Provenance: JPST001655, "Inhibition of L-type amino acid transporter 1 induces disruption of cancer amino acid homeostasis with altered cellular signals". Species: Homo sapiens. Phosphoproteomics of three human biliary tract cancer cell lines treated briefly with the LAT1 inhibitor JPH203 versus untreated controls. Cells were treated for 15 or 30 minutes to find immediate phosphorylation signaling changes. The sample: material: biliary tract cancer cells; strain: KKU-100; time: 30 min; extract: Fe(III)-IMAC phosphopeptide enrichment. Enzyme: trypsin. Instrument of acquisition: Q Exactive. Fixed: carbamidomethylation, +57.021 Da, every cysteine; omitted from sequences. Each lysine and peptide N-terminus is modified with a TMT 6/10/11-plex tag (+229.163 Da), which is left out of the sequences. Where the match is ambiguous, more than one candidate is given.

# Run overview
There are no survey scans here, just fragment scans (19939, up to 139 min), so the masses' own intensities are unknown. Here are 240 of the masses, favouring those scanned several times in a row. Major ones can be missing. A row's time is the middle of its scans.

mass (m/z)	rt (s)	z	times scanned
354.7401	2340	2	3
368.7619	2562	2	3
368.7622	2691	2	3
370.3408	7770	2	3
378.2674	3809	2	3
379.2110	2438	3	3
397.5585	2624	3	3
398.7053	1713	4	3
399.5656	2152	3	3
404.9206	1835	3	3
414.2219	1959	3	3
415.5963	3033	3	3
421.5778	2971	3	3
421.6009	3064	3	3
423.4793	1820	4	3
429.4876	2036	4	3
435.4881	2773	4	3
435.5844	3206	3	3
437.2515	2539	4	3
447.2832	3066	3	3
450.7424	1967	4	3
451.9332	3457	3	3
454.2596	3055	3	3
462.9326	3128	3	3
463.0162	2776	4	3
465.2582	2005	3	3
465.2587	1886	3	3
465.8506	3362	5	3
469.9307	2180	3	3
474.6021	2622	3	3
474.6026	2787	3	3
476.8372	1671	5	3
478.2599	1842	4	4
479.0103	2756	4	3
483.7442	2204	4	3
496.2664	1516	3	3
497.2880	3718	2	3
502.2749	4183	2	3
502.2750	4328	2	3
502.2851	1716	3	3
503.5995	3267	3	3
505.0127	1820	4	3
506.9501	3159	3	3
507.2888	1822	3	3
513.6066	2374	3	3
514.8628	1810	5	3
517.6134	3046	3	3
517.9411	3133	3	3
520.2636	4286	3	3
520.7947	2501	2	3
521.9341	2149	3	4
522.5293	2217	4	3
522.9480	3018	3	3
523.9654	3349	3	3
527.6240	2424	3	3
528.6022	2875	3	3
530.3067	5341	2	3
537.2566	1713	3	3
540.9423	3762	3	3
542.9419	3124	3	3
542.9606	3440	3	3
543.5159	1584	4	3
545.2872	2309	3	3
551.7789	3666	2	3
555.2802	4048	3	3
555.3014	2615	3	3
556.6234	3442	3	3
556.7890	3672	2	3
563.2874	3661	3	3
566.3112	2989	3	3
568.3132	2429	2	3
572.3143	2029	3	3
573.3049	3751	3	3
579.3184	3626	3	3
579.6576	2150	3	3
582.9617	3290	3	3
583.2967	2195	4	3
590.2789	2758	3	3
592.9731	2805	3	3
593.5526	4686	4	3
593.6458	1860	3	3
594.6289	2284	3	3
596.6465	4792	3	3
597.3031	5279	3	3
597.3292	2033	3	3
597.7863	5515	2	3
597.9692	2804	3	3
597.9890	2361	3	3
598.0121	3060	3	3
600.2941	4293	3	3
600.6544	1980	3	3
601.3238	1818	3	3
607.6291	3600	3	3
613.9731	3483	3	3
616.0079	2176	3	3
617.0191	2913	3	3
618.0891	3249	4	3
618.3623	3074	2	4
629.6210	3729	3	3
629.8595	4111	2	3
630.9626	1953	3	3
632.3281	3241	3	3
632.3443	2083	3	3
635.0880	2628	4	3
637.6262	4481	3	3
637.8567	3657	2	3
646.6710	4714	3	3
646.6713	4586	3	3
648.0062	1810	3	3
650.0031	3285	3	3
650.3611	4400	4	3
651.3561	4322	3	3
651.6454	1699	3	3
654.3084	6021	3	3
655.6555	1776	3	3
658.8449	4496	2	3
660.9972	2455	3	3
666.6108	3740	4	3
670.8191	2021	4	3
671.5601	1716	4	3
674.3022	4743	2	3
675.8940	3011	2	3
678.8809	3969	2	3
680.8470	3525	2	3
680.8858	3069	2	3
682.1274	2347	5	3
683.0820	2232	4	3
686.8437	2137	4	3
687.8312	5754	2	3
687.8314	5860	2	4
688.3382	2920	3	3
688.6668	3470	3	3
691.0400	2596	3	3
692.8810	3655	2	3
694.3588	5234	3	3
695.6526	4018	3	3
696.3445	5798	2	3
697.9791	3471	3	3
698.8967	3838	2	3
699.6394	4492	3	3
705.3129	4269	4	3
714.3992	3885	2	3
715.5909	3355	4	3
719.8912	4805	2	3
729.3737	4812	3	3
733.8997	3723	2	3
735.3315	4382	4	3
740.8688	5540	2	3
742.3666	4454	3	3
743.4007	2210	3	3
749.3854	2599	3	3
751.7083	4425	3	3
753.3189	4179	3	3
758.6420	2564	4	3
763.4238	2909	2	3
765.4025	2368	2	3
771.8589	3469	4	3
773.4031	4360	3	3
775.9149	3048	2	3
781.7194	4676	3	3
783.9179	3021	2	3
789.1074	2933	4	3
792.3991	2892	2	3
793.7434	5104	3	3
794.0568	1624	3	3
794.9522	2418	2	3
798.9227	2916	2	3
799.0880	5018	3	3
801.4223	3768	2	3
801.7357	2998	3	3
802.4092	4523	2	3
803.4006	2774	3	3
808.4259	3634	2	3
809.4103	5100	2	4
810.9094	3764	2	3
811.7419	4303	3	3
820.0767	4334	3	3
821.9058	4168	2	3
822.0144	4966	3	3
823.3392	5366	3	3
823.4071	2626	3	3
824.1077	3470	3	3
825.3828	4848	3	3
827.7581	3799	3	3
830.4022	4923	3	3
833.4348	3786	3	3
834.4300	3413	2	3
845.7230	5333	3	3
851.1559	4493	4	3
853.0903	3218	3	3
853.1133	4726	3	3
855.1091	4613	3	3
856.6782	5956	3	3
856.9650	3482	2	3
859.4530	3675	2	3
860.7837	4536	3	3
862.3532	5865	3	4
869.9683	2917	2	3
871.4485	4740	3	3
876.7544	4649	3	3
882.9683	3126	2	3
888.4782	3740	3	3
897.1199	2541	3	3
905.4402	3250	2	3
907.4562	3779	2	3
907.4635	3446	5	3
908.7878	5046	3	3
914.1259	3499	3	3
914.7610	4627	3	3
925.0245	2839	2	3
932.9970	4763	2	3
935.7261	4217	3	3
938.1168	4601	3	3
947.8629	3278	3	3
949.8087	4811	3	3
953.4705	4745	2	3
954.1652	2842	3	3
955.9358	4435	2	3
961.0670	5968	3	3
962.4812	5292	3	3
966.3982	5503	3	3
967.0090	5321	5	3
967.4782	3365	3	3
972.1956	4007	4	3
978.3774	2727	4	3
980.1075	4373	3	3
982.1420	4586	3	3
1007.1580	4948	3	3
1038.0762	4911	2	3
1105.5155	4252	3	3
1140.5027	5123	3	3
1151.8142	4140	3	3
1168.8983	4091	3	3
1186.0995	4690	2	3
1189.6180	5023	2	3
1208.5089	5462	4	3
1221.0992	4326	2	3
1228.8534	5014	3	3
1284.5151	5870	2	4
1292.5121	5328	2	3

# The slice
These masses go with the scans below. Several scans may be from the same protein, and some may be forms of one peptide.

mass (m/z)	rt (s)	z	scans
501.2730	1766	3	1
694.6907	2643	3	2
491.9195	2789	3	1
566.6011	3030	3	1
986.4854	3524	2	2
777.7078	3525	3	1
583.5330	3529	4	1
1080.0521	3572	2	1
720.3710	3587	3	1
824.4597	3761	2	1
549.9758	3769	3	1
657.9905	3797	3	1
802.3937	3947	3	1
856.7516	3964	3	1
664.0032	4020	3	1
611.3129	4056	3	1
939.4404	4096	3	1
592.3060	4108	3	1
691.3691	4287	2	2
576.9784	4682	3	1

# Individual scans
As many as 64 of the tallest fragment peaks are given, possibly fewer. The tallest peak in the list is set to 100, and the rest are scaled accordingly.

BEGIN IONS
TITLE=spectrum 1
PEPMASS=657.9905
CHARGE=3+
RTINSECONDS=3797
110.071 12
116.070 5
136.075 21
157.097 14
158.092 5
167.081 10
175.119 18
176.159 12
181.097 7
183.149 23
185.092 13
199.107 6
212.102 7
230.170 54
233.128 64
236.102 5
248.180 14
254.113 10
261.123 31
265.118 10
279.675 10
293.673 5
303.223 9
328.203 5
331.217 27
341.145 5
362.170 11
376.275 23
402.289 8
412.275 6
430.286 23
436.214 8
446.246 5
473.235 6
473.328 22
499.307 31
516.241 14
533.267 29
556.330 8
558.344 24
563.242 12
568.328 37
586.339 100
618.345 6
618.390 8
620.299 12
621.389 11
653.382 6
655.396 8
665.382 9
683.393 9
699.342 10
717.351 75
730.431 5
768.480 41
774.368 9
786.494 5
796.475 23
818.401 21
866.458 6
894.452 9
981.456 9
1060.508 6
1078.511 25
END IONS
Explained peaks:
175.119 → y1+ +R
436.214 → y4+ +SSS
533.267 → y5+ +P
620.299 → y6+ +S
717.351 → y7+ +P
818.401 → y8+ +T
981.456 → y9+ +Y
1078.511 → y10+ +P
331.217 → b1+ +T
430.286 → b2+ +V
894.452 → b6+
158.092 → y1-NH3+
516.241 → y5-NH3+
699.342 → y7-H2O+
1060.508 → y10-H2O+
412.275 → b2-H2O+
499.307 → b3-H3PO4+
586.339 → b4-H3PO4+
683.393 → b5-H3PO4+
796.475 → b6-H3PO4+
303.223 → a1+
402.289 → a2+
866.458 → a6+
157.097 → int SP-CO
167.081 → int SP-H2O
181.097 → int TP-H2O
185.092 → int SP
199.107 → int TP
233.128 → int PY-CO
261.123 → int PY
265.118 → int YT
362.170 → int PYT
136.075 → Imm-Y
230.170 → intact tag
Sequence: TVS[Phospho]SPIPYTPSPSSSR, probability 55%; alternatively TVSS[Phospho]PIPYTPSPSSSR, probability 45%

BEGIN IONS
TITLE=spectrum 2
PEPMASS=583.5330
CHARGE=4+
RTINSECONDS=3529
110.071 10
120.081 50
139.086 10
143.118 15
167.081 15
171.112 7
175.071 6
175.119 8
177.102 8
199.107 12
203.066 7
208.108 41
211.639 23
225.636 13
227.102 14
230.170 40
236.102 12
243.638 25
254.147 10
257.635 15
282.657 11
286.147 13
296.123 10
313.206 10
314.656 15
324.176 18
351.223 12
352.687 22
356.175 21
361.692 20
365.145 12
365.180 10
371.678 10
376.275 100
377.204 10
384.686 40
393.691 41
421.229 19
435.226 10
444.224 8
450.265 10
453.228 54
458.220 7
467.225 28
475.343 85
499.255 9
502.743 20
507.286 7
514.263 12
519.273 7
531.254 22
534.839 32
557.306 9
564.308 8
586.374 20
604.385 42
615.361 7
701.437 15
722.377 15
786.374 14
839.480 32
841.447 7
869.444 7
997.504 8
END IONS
Explained peaks:
376.275 → y1+ +K
475.343 → y2+ +V
604.385 → y3+ +E
701.437 → y4+ +P
351.223 → y4++
377.204 → b1+ +M[Oxidation]
514.263 → b2+ +H
257.635 → b2++
286.147 → b3++ +G
314.656 → b4++ +G
365.180 → b5++ +T
786.374 → b6+ +G
393.691 → b6++
467.225 → b7++ +F
502.743 → b8++ +A
531.254 → b9++ +G
586.374 → y3-H2O+
450.265 → b2-CH4SO+
507.286 → b3-CH4SO+
564.308 → b4-CH4SO+
356.175 → b5-H2O++
722.377 → b6-CH4SO+
384.686 → b6-H2O++
869.444 → b7-CH4SO+
458.220 → b7-H2O++
997.504 → b9-CH4SO+
143.118 → int GI-CO
171.112 → int GI
175.071 → int SS
199.107 → int PE-CO
203.066 → int DS
227.102 → int PE
110.071 → Imm-H
120.081 → Imm-F
230.170 → intact tag
Sequence: M[Oxidation]HGGTGFAGIDSSS[Phospho]PEVK, probability 65%; alternatively M[Oxidation]HGGTGFAGIDS[Phospho]SSPEVK, probability 20%; alternatively M[Oxidation]HGGTGFAGIDSS[Phospho]SPEVK, probability 15%

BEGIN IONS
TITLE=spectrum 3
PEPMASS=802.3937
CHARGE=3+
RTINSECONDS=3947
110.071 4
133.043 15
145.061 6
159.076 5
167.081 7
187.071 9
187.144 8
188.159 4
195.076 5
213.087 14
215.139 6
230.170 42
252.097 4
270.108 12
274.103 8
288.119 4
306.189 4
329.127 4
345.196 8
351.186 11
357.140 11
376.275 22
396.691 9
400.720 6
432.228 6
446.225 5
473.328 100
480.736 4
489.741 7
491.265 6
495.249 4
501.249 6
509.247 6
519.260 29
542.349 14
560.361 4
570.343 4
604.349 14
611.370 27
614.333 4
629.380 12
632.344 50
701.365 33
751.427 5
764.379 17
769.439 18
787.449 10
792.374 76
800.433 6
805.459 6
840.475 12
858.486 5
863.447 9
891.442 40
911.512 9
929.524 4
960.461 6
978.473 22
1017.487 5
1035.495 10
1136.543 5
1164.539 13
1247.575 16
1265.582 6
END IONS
Explained peaks:
376.275 → y1+ +K
473.328 → y2+ +P
345.196 → b1+ +D
432.228 → b2+ +S
519.260 → b3+ +S
632.344 → b4+ +L
792.374 → b5+ +C
891.442 → b6+ +V
978.473 → b7+ +S
1035.495 → b8+ +G
1164.539 → b9+ +E
1265.582 → b10+ +T
542.349 → y3-H3PO4+
629.380 → y4-H3PO4+
787.449 → y6-H3PO4+
858.486 → y7-H3PO4+
929.524 → y8-H3PO4+
501.249 → b3-H2O+
614.333 → b4-H2O+
960.461 → b7-H2O+
1017.487 → b8-H2O+
1247.575 → b10-H2O+
491.265 → a3+
604.349 → a4+
764.379 → a5+
863.447 → a6+
1136.543 → a9+
145.061 → int SG
159.076 → int GT
187.071 → int GE
187.144 → int TL-CO
215.139 → int TL
270.108 → int GET-H2O
274.103 → int SGE
288.119 → int GET
133.043 → Imm-C(cam)
230.170 → intact tag
Sequence: DSSLCVSGETLAAGTSS[Phospho]PK, probability 65%; alternatively DSSLCVSGETLAAGTS[Phospho]SPK, probability 25%; alternatively DSSLCVSGETLAAGT[Phospho]SSPK, probability 5%

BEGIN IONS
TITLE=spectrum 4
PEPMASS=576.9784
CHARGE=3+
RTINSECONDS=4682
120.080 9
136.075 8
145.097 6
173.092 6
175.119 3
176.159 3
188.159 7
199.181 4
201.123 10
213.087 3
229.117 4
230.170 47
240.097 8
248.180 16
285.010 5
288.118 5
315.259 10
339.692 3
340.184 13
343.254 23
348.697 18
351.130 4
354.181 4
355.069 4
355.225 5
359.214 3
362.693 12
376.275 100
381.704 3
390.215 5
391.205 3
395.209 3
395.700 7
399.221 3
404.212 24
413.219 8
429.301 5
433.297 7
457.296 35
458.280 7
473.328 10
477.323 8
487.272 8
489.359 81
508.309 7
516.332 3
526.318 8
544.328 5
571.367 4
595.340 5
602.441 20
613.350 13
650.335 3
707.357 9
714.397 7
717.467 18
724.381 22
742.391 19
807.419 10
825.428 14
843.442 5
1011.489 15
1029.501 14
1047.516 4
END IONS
Explained peaks:
376.275 → y1+ +K
489.359 → y2+ +L
602.441 → y3+ +L
717.467 → y4+ +D
343.254 → b1+ +L
457.296 → b2+ +N
544.328 → b3+ +S
526.318 → b3-H2O+
613.350 → b4-H3PO4+
742.391 → b5-H3PO4+
843.442 → b6-H3PO4+
1029.501 → b8-H3PO4+
315.259 → a1+
429.301 → a2+
516.332 → a3+
145.097 → int TA-CO
173.092 → int TA
201.123 → int DL-CO
229.117 → int DL
288.118 → int TAD
230.170 → intact tag
Sequence: LNSS[Phospho]ETADLLK, probability 80%; alternatively LNSSET[Phospho]ADLLK, probability 10%

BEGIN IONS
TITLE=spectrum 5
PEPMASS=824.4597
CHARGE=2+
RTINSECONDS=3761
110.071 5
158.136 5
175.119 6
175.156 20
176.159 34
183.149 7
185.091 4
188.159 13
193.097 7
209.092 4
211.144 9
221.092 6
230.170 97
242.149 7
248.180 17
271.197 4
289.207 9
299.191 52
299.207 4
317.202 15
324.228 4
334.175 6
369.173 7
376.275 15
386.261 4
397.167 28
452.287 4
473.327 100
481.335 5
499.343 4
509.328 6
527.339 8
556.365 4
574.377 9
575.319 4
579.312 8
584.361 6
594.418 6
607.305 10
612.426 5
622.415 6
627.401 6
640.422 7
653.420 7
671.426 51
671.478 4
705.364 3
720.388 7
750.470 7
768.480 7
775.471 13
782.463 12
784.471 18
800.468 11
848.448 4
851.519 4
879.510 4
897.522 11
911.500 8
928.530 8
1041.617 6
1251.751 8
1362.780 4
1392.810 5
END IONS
Explained peaks:
376.275 → y1+ +K
473.327 → y2+ +P
574.377 → y3+ +T
671.426 → y4+ +P
800.468 → y5+ +E
928.530 → y6+ +Q
1041.617 → y7+ +L
1251.751 → y9+ +PL
397.167 → b1+ +S[Phospho]
607.305 → b3+ +PL
720.388 → b4+ +L
848.448 → b5+ +Q
556.365 → y3-H2O+
653.420 → y4-H2O+
782.463 → y5-H2O+
911.500 → y6-NH3+
509.328 → b3-H3PO4+
622.415 → b4-H3PO4+
750.470 → b5-H3PO4+
879.510 → b6-H3PO4+
369.173 → a1+
579.312 → a3+
775.471 → precursor-H3PO4++
183.149 → int PL-CO
211.144 → int PL
242.149 → int LQ
324.228 → int PLL
452.287 → int PLLQ
230.170 → intact tag
Sequence: S[Phospho]PLLQEPTPK, probability 99%

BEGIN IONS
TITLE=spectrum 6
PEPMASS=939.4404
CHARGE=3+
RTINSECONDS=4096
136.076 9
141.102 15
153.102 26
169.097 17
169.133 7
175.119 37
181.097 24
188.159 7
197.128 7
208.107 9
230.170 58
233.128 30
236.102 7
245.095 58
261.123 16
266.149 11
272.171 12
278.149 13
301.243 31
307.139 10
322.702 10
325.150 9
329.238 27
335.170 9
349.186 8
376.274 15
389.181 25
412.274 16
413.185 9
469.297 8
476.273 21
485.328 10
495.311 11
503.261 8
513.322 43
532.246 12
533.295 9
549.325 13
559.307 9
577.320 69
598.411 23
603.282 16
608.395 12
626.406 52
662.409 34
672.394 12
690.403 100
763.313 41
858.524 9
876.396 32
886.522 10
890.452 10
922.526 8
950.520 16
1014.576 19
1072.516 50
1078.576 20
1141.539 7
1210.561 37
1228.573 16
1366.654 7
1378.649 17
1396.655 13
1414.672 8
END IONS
Explained peaks:
175.119 → y1+ +R
532.246 → y5+
603.282 → y6+ +A
763.313 → y7+ +C
876.396 → y8+ +I
1072.516 → y10+ +PV
329.238 → b1+ +V
476.273 → b2+ +M[Oxidation]
577.320 → b3+ +T
690.403 → b4+ +I
950.520 → b6+ +PY
1078.576 → b7+ +Q
1141.539 → y11-H3PO4+
1228.573 → y12-H3PO4+
1396.655 → y14-H3PO4+
412.274 → b2-CH4SO+
513.322 → b3-CH4SO+
559.307 → b3-H2O+
626.406 → b4-CH4SO+
672.394 → b4-H2O+
886.522 → b6-CH4SO+
1014.576 → b7-CH4SO+
301.243 → a1+
549.325 → a3+
662.409 → a4+
922.526 → a6+
141.102 → int PA-CO
169.097 → int PA
169.133 → int PV-CO
197.128 → int PV
233.128 → int PY-CO
245.095 → int PM[Oxidation]
261.123 → int PY
389.181 → int PYQ
413.185 → int PM[Oxidation]PA
136.076 → Imm-Y
230.170 → intact tag
Sequence: VM[Oxidation]TIPYQPM[Oxidation]PASS[Phospho]PVICAGGQDR, probability 95%; alternatively VM[Oxidation]TIPYQPM[Oxidation]PAS[Phospho]SPVICAGGQDR, probability 5%

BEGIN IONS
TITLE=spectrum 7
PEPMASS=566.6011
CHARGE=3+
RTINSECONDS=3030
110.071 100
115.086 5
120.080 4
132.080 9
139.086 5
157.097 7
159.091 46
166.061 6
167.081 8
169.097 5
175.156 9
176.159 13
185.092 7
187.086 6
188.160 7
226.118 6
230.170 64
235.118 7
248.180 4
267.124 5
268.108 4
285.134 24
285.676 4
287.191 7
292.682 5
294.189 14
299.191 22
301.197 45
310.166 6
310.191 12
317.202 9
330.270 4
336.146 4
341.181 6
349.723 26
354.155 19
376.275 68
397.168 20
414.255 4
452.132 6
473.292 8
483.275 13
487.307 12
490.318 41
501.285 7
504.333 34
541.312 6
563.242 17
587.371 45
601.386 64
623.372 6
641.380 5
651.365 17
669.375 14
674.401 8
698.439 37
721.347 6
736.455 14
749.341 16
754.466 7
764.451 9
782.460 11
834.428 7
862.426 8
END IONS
Explained peaks: -
Sequence: unassigned

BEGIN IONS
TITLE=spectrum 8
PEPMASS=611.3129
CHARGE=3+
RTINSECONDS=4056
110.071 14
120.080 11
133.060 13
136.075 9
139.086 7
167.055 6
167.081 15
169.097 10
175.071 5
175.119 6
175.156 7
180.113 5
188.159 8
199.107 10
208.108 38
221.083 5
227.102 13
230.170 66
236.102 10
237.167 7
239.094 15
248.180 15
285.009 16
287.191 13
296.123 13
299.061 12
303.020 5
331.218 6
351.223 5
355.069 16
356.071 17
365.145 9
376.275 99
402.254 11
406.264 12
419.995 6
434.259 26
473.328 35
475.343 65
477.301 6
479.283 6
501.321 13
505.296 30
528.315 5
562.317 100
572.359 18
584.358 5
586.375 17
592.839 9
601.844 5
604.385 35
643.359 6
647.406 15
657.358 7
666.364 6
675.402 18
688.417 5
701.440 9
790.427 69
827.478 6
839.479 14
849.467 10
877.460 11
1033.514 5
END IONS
Explained peaks:
376.275 → y1+ +K
475.343 → y2+ +V
604.385 → y3+ +E
701.440 → y4+ +P
351.223 → y4++
287.191 → b1+ +G
434.259 → b2+ +F
505.296 → b3+ +A
562.317 → b4+ +G
675.402 → b5+ +I
790.427 → b6+ +D
877.460 → b7+ +S
586.375 → y3-H2O+
1033.514 → b9-H3PO4+
406.264 → a2+
477.301 → a3+
647.406 → a5+
849.467 → a7+
175.071 → int SS
199.107 → int PE-CO
227.102 → int PE
120.080 → Imm-F
230.170 → intact tag
Sequence: GFAGIDSSS[Phospho]PEVK, probability 70%; alternatively GFAGIDSS[Phospho]SPEVK, probability 25%

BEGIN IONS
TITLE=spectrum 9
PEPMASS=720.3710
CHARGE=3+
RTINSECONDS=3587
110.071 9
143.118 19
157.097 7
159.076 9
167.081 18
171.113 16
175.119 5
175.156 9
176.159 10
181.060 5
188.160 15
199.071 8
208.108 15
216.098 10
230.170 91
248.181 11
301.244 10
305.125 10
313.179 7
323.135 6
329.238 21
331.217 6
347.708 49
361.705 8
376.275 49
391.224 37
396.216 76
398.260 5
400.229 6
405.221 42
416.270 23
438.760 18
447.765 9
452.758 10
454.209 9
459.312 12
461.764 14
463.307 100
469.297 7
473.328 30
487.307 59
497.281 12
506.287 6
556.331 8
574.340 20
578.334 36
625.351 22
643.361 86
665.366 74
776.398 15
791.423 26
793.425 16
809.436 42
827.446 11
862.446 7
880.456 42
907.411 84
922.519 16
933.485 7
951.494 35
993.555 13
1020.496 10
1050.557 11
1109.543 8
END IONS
Explained peaks:
376.275 → y1+ +K
463.307 → y2+ +S
578.334 → y3+ +D
665.366 → y4+ +S
793.425 → y5+ +Q
880.456 → y6+ +S
951.494 → y7+ +A
1050.557 → y8+ +V
329.238 → b1+ +V
416.270 → b2+ +S
487.307 → b3+ +A
574.340 → b4+ +S
1109.543 → b9+
776.398 → y5-NH3+
862.446 → y6-H2O+
933.485 → y7-H2O+
398.260 → b2-H2O+
469.297 → b3-H2O+
556.331 → b4-H2O+
643.361 → b5-H3PO4+
827.446 → b7-H3PO4+
907.411 → b7-H2O+
1020.496 → b8-H2O+
301.244 → a1+
459.312 → a3+
143.118 → int AV-CO
159.076 → int SA
171.113 → int AV
216.098 → int SQ
230.170 → intact tag
Sequence: VSASS[Phospho]PSLAVASQSDSK, probability 98%

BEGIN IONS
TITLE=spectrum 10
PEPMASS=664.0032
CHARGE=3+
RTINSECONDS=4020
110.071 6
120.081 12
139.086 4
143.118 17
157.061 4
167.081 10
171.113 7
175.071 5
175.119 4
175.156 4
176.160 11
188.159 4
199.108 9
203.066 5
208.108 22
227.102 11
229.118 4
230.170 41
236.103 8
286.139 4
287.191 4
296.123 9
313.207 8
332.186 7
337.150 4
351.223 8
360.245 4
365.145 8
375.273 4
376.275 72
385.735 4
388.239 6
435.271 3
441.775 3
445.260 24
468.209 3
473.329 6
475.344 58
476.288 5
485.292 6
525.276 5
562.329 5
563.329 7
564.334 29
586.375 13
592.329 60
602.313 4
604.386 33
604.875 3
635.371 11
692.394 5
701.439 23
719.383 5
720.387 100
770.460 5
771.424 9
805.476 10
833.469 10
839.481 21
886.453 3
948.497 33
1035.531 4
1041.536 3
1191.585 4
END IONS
Explained peaks:
376.275 → y1+ +K
475.344 → y2+ +V
604.386 → y3+ +E
701.439 → y4+ +P
351.223 → y4++
287.191 → b1+ +G
388.239 → b2+ +T
445.260 → b3+ +G
592.329 → b4+ +F
720.387 → b6+ +AG
833.469 → b7+ +I
948.497 → b8+ +D
1035.531 → b9+ +S
586.375 → y3-H2O+
770.460 → y5-H3PO4+
385.735 → y5-H3PO4++
1191.585 → b11-H3PO4+
360.245 → a2+
564.334 → a4+
692.394 → a6+
805.476 → a7+
143.118 → int GI-CO
157.061 → int SS-H2O
171.113 → int GI
175.071 → int SS
199.108 → int PE-CO
203.066 → int DS
227.102 → int PE
229.118 → int ID
286.139 → int GID
120.081 → Imm-F
230.170 → intact tag
Sequence: GTGFAGIDSSS[Phospho]PEVK, probability 95%

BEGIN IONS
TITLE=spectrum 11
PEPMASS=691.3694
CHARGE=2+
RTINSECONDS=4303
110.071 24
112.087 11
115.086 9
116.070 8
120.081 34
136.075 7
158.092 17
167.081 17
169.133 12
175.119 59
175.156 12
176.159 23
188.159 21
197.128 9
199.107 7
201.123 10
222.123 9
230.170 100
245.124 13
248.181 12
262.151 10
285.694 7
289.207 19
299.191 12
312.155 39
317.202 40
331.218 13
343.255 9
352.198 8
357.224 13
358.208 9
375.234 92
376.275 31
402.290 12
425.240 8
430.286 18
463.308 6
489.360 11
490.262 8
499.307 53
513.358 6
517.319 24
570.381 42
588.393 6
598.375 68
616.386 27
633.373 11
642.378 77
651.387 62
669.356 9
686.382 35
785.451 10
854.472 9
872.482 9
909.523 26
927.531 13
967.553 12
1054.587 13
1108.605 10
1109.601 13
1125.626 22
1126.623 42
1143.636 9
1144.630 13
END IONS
Explained peaks:
175.119 → y1+ +R
262.151 → y2+ +S
375.234 → y3+ +L
490.262 → y4+ +D
686.382 → y6+ +PV
785.451 → y7+ +V
317.202 → b1+ +S
430.286 → b2+ +L
158.092 → y1-NH3+
245.124 → y2-NH3+
357.224 → y3-H2O+
358.208 → y3-NH3+
669.356 → y6-NH3+
854.472 → y8-H3PO4+
967.553 → y9-H3PO4+
499.307 → b3-H3PO4+
598.375 → b4-H3PO4+
909.523 → b7-H3PO4+
289.207 → a1+
402.290 → a2+
642.378 → precursor-H3PO4++
169.133 → int VP-CO
197.128 → int VP
201.123 → int LS
312.155 → int PVD
425.240 → int PVDL
112.087 → Imm-R-NH3
230.170 → intact tag
Sequence: SLS[Phospho]VPVDLSR, probability 99%

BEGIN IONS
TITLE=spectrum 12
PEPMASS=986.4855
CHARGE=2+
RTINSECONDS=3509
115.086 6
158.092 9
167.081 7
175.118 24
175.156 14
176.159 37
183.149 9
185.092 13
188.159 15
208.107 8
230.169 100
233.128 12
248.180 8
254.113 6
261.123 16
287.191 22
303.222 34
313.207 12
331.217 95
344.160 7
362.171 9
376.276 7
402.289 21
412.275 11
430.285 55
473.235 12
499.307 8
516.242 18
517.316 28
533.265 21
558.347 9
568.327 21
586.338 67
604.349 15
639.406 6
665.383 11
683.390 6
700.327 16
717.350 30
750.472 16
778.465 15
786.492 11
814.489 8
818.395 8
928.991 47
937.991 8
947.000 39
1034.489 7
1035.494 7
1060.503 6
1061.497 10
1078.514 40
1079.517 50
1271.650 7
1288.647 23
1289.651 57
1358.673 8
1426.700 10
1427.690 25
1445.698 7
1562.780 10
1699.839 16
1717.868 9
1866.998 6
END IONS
Explained peaks:
175.118 → y1+ +R
533.265 → y5+
717.350 → y7+ +PS
818.395 → y8+ +T
1078.514 → y10+ +PY
1288.647 → y12+ +PI
331.217 → b1+ +T
430.285 → b2+ +V
517.316 → b3+ +S
158.092 → y1-NH3+
516.242 → y5-NH3+
700.327 → y7-NH3+
1060.503 → y10-H2O+
412.275 → b2-H2O+
499.307 → b3-H2O+
586.338 → b4-H3PO4+
683.390 → b5-H3PO4+
303.222 → a1+
402.289 → a2+
167.081 → int PS-H2O
185.092 → int PS
233.128 → int PY-CO
261.123 → int PY
344.160 → int PYT-H2O
362.171 → int PYT
230.169 → intact tag
1079.517 → y10+ 13C
Sequence: TVSS[Phospho]PIPYTPSPSSSR, probability 98%

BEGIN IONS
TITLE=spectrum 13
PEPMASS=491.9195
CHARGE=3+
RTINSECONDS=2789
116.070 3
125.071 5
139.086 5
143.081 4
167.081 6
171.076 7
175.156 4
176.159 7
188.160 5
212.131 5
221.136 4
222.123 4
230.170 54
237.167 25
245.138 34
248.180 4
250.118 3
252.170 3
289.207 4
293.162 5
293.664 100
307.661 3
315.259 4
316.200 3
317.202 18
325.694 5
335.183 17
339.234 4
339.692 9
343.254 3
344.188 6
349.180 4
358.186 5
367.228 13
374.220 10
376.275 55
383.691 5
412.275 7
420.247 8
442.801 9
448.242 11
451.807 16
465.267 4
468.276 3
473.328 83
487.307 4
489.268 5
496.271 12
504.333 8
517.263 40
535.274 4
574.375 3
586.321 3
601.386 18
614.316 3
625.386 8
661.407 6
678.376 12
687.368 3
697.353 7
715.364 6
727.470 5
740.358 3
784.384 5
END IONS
Explained peaks:
376.275 → y1+ +K
473.328 → y2+ +P
237.167 → y2++
574.375 → y3+ +T
661.407 → y4+ +S
317.202 → b1+ +S
448.242 → b2+ +M
517.263 → b3-H3PO4+
614.316 → b4-H3PO4+
715.364 → b5-H3PO4+
289.207 → a1+
420.247 → a2+
230.170 → intact tag
Sequence: SMS[Phospho]PTSTPK, probability 90%; alternatively SMSPT[Phospho]STPK, probability 10%

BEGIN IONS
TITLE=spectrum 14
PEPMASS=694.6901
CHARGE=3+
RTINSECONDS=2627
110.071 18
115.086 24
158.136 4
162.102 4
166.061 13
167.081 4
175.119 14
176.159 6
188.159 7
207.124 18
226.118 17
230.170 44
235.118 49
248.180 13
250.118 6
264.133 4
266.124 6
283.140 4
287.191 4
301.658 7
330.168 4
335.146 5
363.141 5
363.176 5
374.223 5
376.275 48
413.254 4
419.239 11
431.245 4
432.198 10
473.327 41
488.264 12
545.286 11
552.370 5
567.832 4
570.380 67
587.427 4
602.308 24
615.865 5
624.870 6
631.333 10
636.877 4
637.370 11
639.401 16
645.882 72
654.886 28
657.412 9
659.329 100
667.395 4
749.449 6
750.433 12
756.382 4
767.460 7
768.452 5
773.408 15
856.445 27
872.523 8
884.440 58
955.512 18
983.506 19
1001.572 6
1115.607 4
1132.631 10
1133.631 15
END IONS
Explained peaks:
376.275 → y1+ +K
473.327 → y2+ +P
570.380 → y3+ +P
287.191 → b1+ +G
374.223 → b2+ +S
431.245 → b3+ +G
488.264 → b4+ +G
545.286 → b5+ +G
602.308 → b6+ +G
659.329 → b7+ +G
756.382 → b8+ +P
884.440 → b9+ +Q
983.506 → b10+ +V
552.370 → y3-H2O+
639.401 → y4-H3PO4+
767.460 → y5-H3PO4+
1001.572 → y7-H3PO4+
631.333 → a7+
856.445 → a9+
955.512 → a10+
207.124 → int PH-CO
226.118 → int PQ
235.118 → int PH
266.124 → int HQ
283.140 → int GPQ
363.176 → int PHQ
110.071 → Imm-H
230.170 → intact tag
Sequence: GSGGGGGPQVPHQS[Phospho]PPK, probability 99%

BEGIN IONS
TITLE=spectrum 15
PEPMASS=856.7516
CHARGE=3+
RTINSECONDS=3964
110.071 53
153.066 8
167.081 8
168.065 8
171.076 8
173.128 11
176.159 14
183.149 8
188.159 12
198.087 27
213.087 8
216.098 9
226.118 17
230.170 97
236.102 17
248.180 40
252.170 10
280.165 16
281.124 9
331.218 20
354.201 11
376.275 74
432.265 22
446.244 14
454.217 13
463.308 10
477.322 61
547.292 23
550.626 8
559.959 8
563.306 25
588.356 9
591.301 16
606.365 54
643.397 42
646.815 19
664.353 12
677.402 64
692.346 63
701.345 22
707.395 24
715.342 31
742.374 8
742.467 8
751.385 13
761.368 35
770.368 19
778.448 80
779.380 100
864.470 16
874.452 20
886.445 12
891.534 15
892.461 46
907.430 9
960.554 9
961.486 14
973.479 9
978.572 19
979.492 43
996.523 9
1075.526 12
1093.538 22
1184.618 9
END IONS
Explained peaks:
376.275 → y1+ +K
477.322 → y2+ +T
606.365 → y3+ +E
677.402 → y4+ +A
778.448 → y5+ +T
891.534 → y6+ +L
978.572 → y7+ +S
331.218 → b1+ +T
432.265 → b2+ +T
563.306 → b3+ +M
692.346 → b4+ +E
779.380 → b5+ +S
892.461 → b6+ +I
979.492 → b7+ +S
1093.538 → b8+ +N
588.356 → y3-H2O+
960.554 → y7-H2O+
761.368 → b5-H2O+
874.452 → b6-H2O+
961.486 → b7-H2O+
1075.526 → b8-H2O+
664.353 → a4+
751.385 → a5+
864.470 → a6+
198.087 → int NT-H2O
216.098 → int NT
230.170 → intact tag
Sequence: TTMESISNTS[Phospho]TQSLTAETK, probability 50%; alternatively TTMESISNTST[Phospho]QSLTAETK, probability 20%; alternatively TTMESISNT[Phospho]STQSLTAETK, probability 15%; alternatively TTMESISNTSTQS[Phospho]LTAETK, probability 5%

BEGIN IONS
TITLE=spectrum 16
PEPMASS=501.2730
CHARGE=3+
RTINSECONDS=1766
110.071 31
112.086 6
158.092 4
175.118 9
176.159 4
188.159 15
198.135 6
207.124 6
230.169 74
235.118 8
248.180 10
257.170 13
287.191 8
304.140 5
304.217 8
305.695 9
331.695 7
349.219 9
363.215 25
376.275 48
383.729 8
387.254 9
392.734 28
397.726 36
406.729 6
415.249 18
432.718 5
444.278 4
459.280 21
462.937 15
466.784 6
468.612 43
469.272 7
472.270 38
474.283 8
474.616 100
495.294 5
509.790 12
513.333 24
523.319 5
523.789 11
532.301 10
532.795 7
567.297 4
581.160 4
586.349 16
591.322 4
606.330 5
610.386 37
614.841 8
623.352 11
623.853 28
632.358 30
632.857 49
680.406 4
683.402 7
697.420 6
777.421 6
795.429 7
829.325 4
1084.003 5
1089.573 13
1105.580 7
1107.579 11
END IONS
Explained peaks:
376.275 → y1+ +K
513.333 → y2+ +H
257.170 → y2++
610.386 → y3+ +P
305.695 → y3++
287.191 → b1+ +G
415.249 → b2+ +Q
472.270 → b3+ +G
363.215 → b5++ +PR
466.784 → y6-H3PO4++
495.294 → y7-H3PO4++
397.726 → b6-H3PO4++
387.254 → a2+
444.278 → a3+
468.612 → precursor-H3PO4+++
110.071 → Imm-H
112.086 → Imm-R-NH3
230.169 → intact tag
Sequence: GQGPRS[Phospho]PHK, probability 99%

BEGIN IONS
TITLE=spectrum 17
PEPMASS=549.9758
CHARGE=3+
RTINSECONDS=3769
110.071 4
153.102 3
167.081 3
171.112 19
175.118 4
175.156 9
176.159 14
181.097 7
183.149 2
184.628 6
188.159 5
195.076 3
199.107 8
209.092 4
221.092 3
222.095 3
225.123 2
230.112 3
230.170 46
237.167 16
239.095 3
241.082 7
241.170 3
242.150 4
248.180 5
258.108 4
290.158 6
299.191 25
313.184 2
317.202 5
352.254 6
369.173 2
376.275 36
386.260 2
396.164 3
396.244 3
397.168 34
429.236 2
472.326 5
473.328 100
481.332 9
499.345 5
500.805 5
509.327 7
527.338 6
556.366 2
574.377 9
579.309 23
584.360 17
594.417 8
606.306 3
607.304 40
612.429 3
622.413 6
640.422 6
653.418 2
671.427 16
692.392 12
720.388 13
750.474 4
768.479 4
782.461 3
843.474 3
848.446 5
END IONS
Same neutral mass as scan 5, in a different charge state and at about the same time. Recurring here: scan 5's b1+, b3+, b4+, b5+, y1+, y2+, y3+ and y4+.
Explained peaks:
376.275 → y1+ +K
473.328 → y2+ +P
237.167 → y2++
574.377 → y3+ +T
671.427 → y4+ +P
397.168 → b1+ +S[Phospho]
607.304 → b3+ +PL
720.388 → b4+ +L
848.446 → b5+ +Q
556.366 → y3-H2O+
653.418 → y4-H2O+
782.461 → y5-H2O+
396.244 → b2-H3PO4+
509.327 → b3-H3PO4+
622.413 → b4-H3PO4+
750.474 → b5-H3PO4+
369.173 → a1+
579.309 → a3+
692.392 → a4+
171.112 → int PT-CO
181.097 → int PT-H2O
199.107 → int PT
230.112 → int QE-CO
242.150 → int LQ
258.108 → int QE
230.170 → intact tag
Sequence: S[Phospho]PLLQEPTPK, probability 99%

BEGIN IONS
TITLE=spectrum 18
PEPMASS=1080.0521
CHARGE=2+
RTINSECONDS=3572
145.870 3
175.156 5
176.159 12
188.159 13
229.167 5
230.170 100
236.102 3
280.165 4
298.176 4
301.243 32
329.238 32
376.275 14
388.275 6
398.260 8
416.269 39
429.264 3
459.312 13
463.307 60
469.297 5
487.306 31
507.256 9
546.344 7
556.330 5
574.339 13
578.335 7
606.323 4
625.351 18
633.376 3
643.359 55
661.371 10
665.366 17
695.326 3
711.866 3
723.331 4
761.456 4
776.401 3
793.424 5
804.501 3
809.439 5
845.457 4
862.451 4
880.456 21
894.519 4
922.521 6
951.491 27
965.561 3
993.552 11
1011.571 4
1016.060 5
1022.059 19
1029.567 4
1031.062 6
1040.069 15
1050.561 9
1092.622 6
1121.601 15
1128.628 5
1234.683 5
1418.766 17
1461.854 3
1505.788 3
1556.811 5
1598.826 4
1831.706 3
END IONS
The same neutral mass as scan 9, in a different charge state and at about the same time. Shared peaks include that scan's y1+, y2+, y3+, y4+, y5+, y6+, y7+ and y8+.
Explained peaks:
376.275 → y1+ +K
463.307 → y2+ +S
578.335 → y3+ +D
665.366 → y4+ +S
793.424 → y5+ +Q
880.456 → y6+ +S
951.491 → y7+ +A
1050.561 → y8+ +V
1121.601 → y9+ +A
1234.683 → y10+ +L
1418.766 → y12+ +PS
329.238 → b1+ +V
416.269 → b2+ +S
487.306 → b3+ +A
574.339 → b4+ +S
776.401 → y5-NH3+
862.451 → y6-H2O+
398.260 → b2-H2O+
469.297 → b3-H2O+
556.330 → b4-H2O+
643.359 → b5-H3PO4+
723.331 → b5-H2O+
1011.571 → b9-H3PO4+
1598.826 → b15-H3PO4+
301.243 → a1+
388.275 → a2+
459.312 → a3+
546.344 → a4+
1031.062 → precursor-H3PO4++
280.165 → int PSL-H2O
298.176 → int PSL
230.170 → intact tag
Sequence: VSASS[Phospho]PSLAVASQSDSK, probability 95%

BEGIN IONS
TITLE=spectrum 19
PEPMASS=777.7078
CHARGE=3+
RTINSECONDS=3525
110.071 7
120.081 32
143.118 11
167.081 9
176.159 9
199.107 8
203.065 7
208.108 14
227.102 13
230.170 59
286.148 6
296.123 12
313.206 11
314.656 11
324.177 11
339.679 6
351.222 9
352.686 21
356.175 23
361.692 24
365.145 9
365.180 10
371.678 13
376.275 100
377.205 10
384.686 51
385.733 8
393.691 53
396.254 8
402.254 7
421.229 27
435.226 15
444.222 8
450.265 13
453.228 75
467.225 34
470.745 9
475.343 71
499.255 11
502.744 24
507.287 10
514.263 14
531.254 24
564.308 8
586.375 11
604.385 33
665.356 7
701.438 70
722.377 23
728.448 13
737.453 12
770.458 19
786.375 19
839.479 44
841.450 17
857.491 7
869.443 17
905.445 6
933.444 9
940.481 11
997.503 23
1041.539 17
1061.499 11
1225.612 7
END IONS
Against scan 10, the neutral mass is about 341.11 Da heavier. The peaks in common include that scan's y1+, y2+, y3+, y4+ and y4++. Moved by the same mass: scan 10's b3+ to 786.375 (b6+ here), b4+ to 933.444 (b7+ here), b6+ to 1061.499 (b9+ here).
Explained peaks:
376.275 → y1+ +K
475.343 → y2+ +V
604.385 → y3+ +E
701.438 → y4+ +P
351.222 → y4++
377.205 → b1+ +M[Oxidation]
514.263 → b2+ +H
286.148 → b3++ +G
314.656 → b4++ +G
365.180 → b5++ +T
786.375 → b6+ +G
393.691 → b6++
933.444 → b7+ +F
467.225 → b7++
502.744 → b8++ +A
1061.499 → b9+ +G
531.254 → b9++
586.375 → y3-H2O+
770.458 → y5-H3PO4+
385.733 → y5-H3PO4++
857.491 → y6-H3PO4+
450.265 → b2-CH4SO+
507.287 → b3-CH4SO+
564.308 → b4-CH4SO+
665.356 → b5-CH4SO+
356.175 → b5-H2O++
722.377 → b6-CH4SO+
384.686 → b6-H2O++
869.443 → b7-CH4SO+
940.481 → b8-CH4SO+
997.503 → b9-CH4SO+
1225.612 → b11-CH4SO+
905.445 → a7+
199.107 → int PE-CO
203.065 → int DS
227.102 → int PE
110.071 → Imm-H
120.081 → Imm-F
230.170 → intact tag
Sequence: M[Oxidation]HGGTGFAGIDSSS[Phospho]PEVK, probability 95%

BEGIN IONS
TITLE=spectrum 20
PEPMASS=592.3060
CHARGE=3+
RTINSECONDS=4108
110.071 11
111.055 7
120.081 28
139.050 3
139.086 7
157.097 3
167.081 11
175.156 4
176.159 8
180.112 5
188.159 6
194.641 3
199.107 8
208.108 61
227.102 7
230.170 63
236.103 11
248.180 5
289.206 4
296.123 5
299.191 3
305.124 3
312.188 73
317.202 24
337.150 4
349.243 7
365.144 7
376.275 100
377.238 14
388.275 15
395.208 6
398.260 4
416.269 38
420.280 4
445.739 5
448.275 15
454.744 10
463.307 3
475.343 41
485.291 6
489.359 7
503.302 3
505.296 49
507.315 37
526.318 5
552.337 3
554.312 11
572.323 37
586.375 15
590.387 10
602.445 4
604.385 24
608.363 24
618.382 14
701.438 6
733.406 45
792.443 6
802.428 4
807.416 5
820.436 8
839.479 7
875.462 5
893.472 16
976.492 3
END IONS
Relative to scan 10, the neutral mass is about 215.09 Da lighter. The peaks in common include scan 10's y1+, y2+, y3+ and y4+. Moved by the same mass: that scan's b4+ to 377.238 (b1+ here), b6+ to 505.296 (b3+ here), b7+ to 618.382 (b4+ here), b8+ to 733.406 (b5+ here), b9+ to 820.436 (b6+ here).
Explained peaks:
376.275 → y1+ +K
475.343 → y2+ +V
604.385 → y3+ +E
701.438 → y4+ +P
377.238 → b1+ +F
448.275 → b2+ +A
505.296 → b3+ +G
618.382 → b4+ +I
733.406 → b5+ +D
820.436 → b6+ +S
586.375 → y3-H2O+
802.428 → b6-H2O+
976.492 → b8-H3PO4+
349.243 → a1+
420.280 → a2+
590.387 → a4+
792.443 → a6+
120.081 → Imm-F
230.170 → intact tag
Sequence: FAGIDSSS[Phospho]PEVK, probability 70%; alternatively FAGIDSS[Phospho]SPEVK, probability 25%

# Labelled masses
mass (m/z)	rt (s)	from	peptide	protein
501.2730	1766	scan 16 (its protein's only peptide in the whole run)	GQGPRS[Phospho]PHK	NOP9 (rests on one peptide)
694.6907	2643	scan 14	GSGGGGGPQVPHQS[Phospho]PPK	FAM53C
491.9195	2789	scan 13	SMS[Phospho]PTSTPK (site uncertain)	PCF11
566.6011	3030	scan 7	unassigned	-
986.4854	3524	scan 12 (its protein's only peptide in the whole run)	TVSS[Phospho]PIPYTPSPSSSR	CCDC6 (rests on one peptide)
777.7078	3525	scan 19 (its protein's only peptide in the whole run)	M[Oxidation]HGGTGFAGIDSSS[Phospho]PEVK	PCBP1 (rests on one peptide)
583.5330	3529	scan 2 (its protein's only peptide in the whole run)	M[Oxidation]HGGTGFAGIDSSS[Phospho]PEVK (site uncertain)	PCBP1 (rests on one peptide)
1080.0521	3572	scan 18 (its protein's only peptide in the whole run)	VSASS[Phospho]PSLAVASQSDSK	NR3C1 (rests on one peptide)
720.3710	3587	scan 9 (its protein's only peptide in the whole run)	VSASS[Phospho]PSLAVASQSDSK	NR3C1 (rests on one peptide)
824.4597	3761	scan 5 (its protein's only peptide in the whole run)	S[Phospho]PLLQEPTPK	ZNF174 (rests on one peptide)
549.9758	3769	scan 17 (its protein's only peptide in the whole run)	S[Phospho]PLLQEPTPK	ZNF174 (rests on one peptide)
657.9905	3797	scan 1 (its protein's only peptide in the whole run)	TVS[Phospho]SPIPYTPSPSSSR (site uncertain)	CCDC6 (rests on one peptide)
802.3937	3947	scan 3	DSSLCVSGETLAAGTSS[Phospho]PK (site uncertain)	TMF1
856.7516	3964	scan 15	TTMESISNTS[Phospho]TQSLTAETK (site uncertain)	TMF1
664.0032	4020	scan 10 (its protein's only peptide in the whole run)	GTGFAGIDSSS[Phospho]PEVK	PCBP1 (rests on one peptide)
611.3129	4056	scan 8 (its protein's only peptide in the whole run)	GFAGIDSSS[Phospho]PEVK (site uncertain)	PCBP1 (rests on one peptide)
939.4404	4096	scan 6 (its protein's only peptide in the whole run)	VM[Oxidation]TIPYQPM[Oxidation]PASS[Phospho]PVICAGGQDR (site uncertain)	PCBP1 (rests on one peptide)
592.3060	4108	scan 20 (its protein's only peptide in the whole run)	FAGIDSSS[Phospho]PEVK (site uncertain)	PCBP1 (rests on one peptide)
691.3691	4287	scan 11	SLS[Phospho]VPVDLSR	FAM53C
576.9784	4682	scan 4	LNSS[Phospho]ETADLLK (site uncertain)	TMF1

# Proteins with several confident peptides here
- Scans 2, 6, 8, 10, 19 and 20: 5 peptides of Poly(rC)-binding protein 1 (PCBP1, Q15365). These scans cover residues 178-200 and 251-268 of its 356 residues.
- Scans 3, 4 and 15: 3 peptides of TATA element modulatory factor (TMF1, P82094). These scans cover residues 154-172, 205-223 and 539-549 of its 1093 residues.
- Scans 11 and 14: 2 peptides of Protein FAM53C (FAM53C, Q9NYF3). These scans cover residues 120-129 and 149-165 of its 392 residues.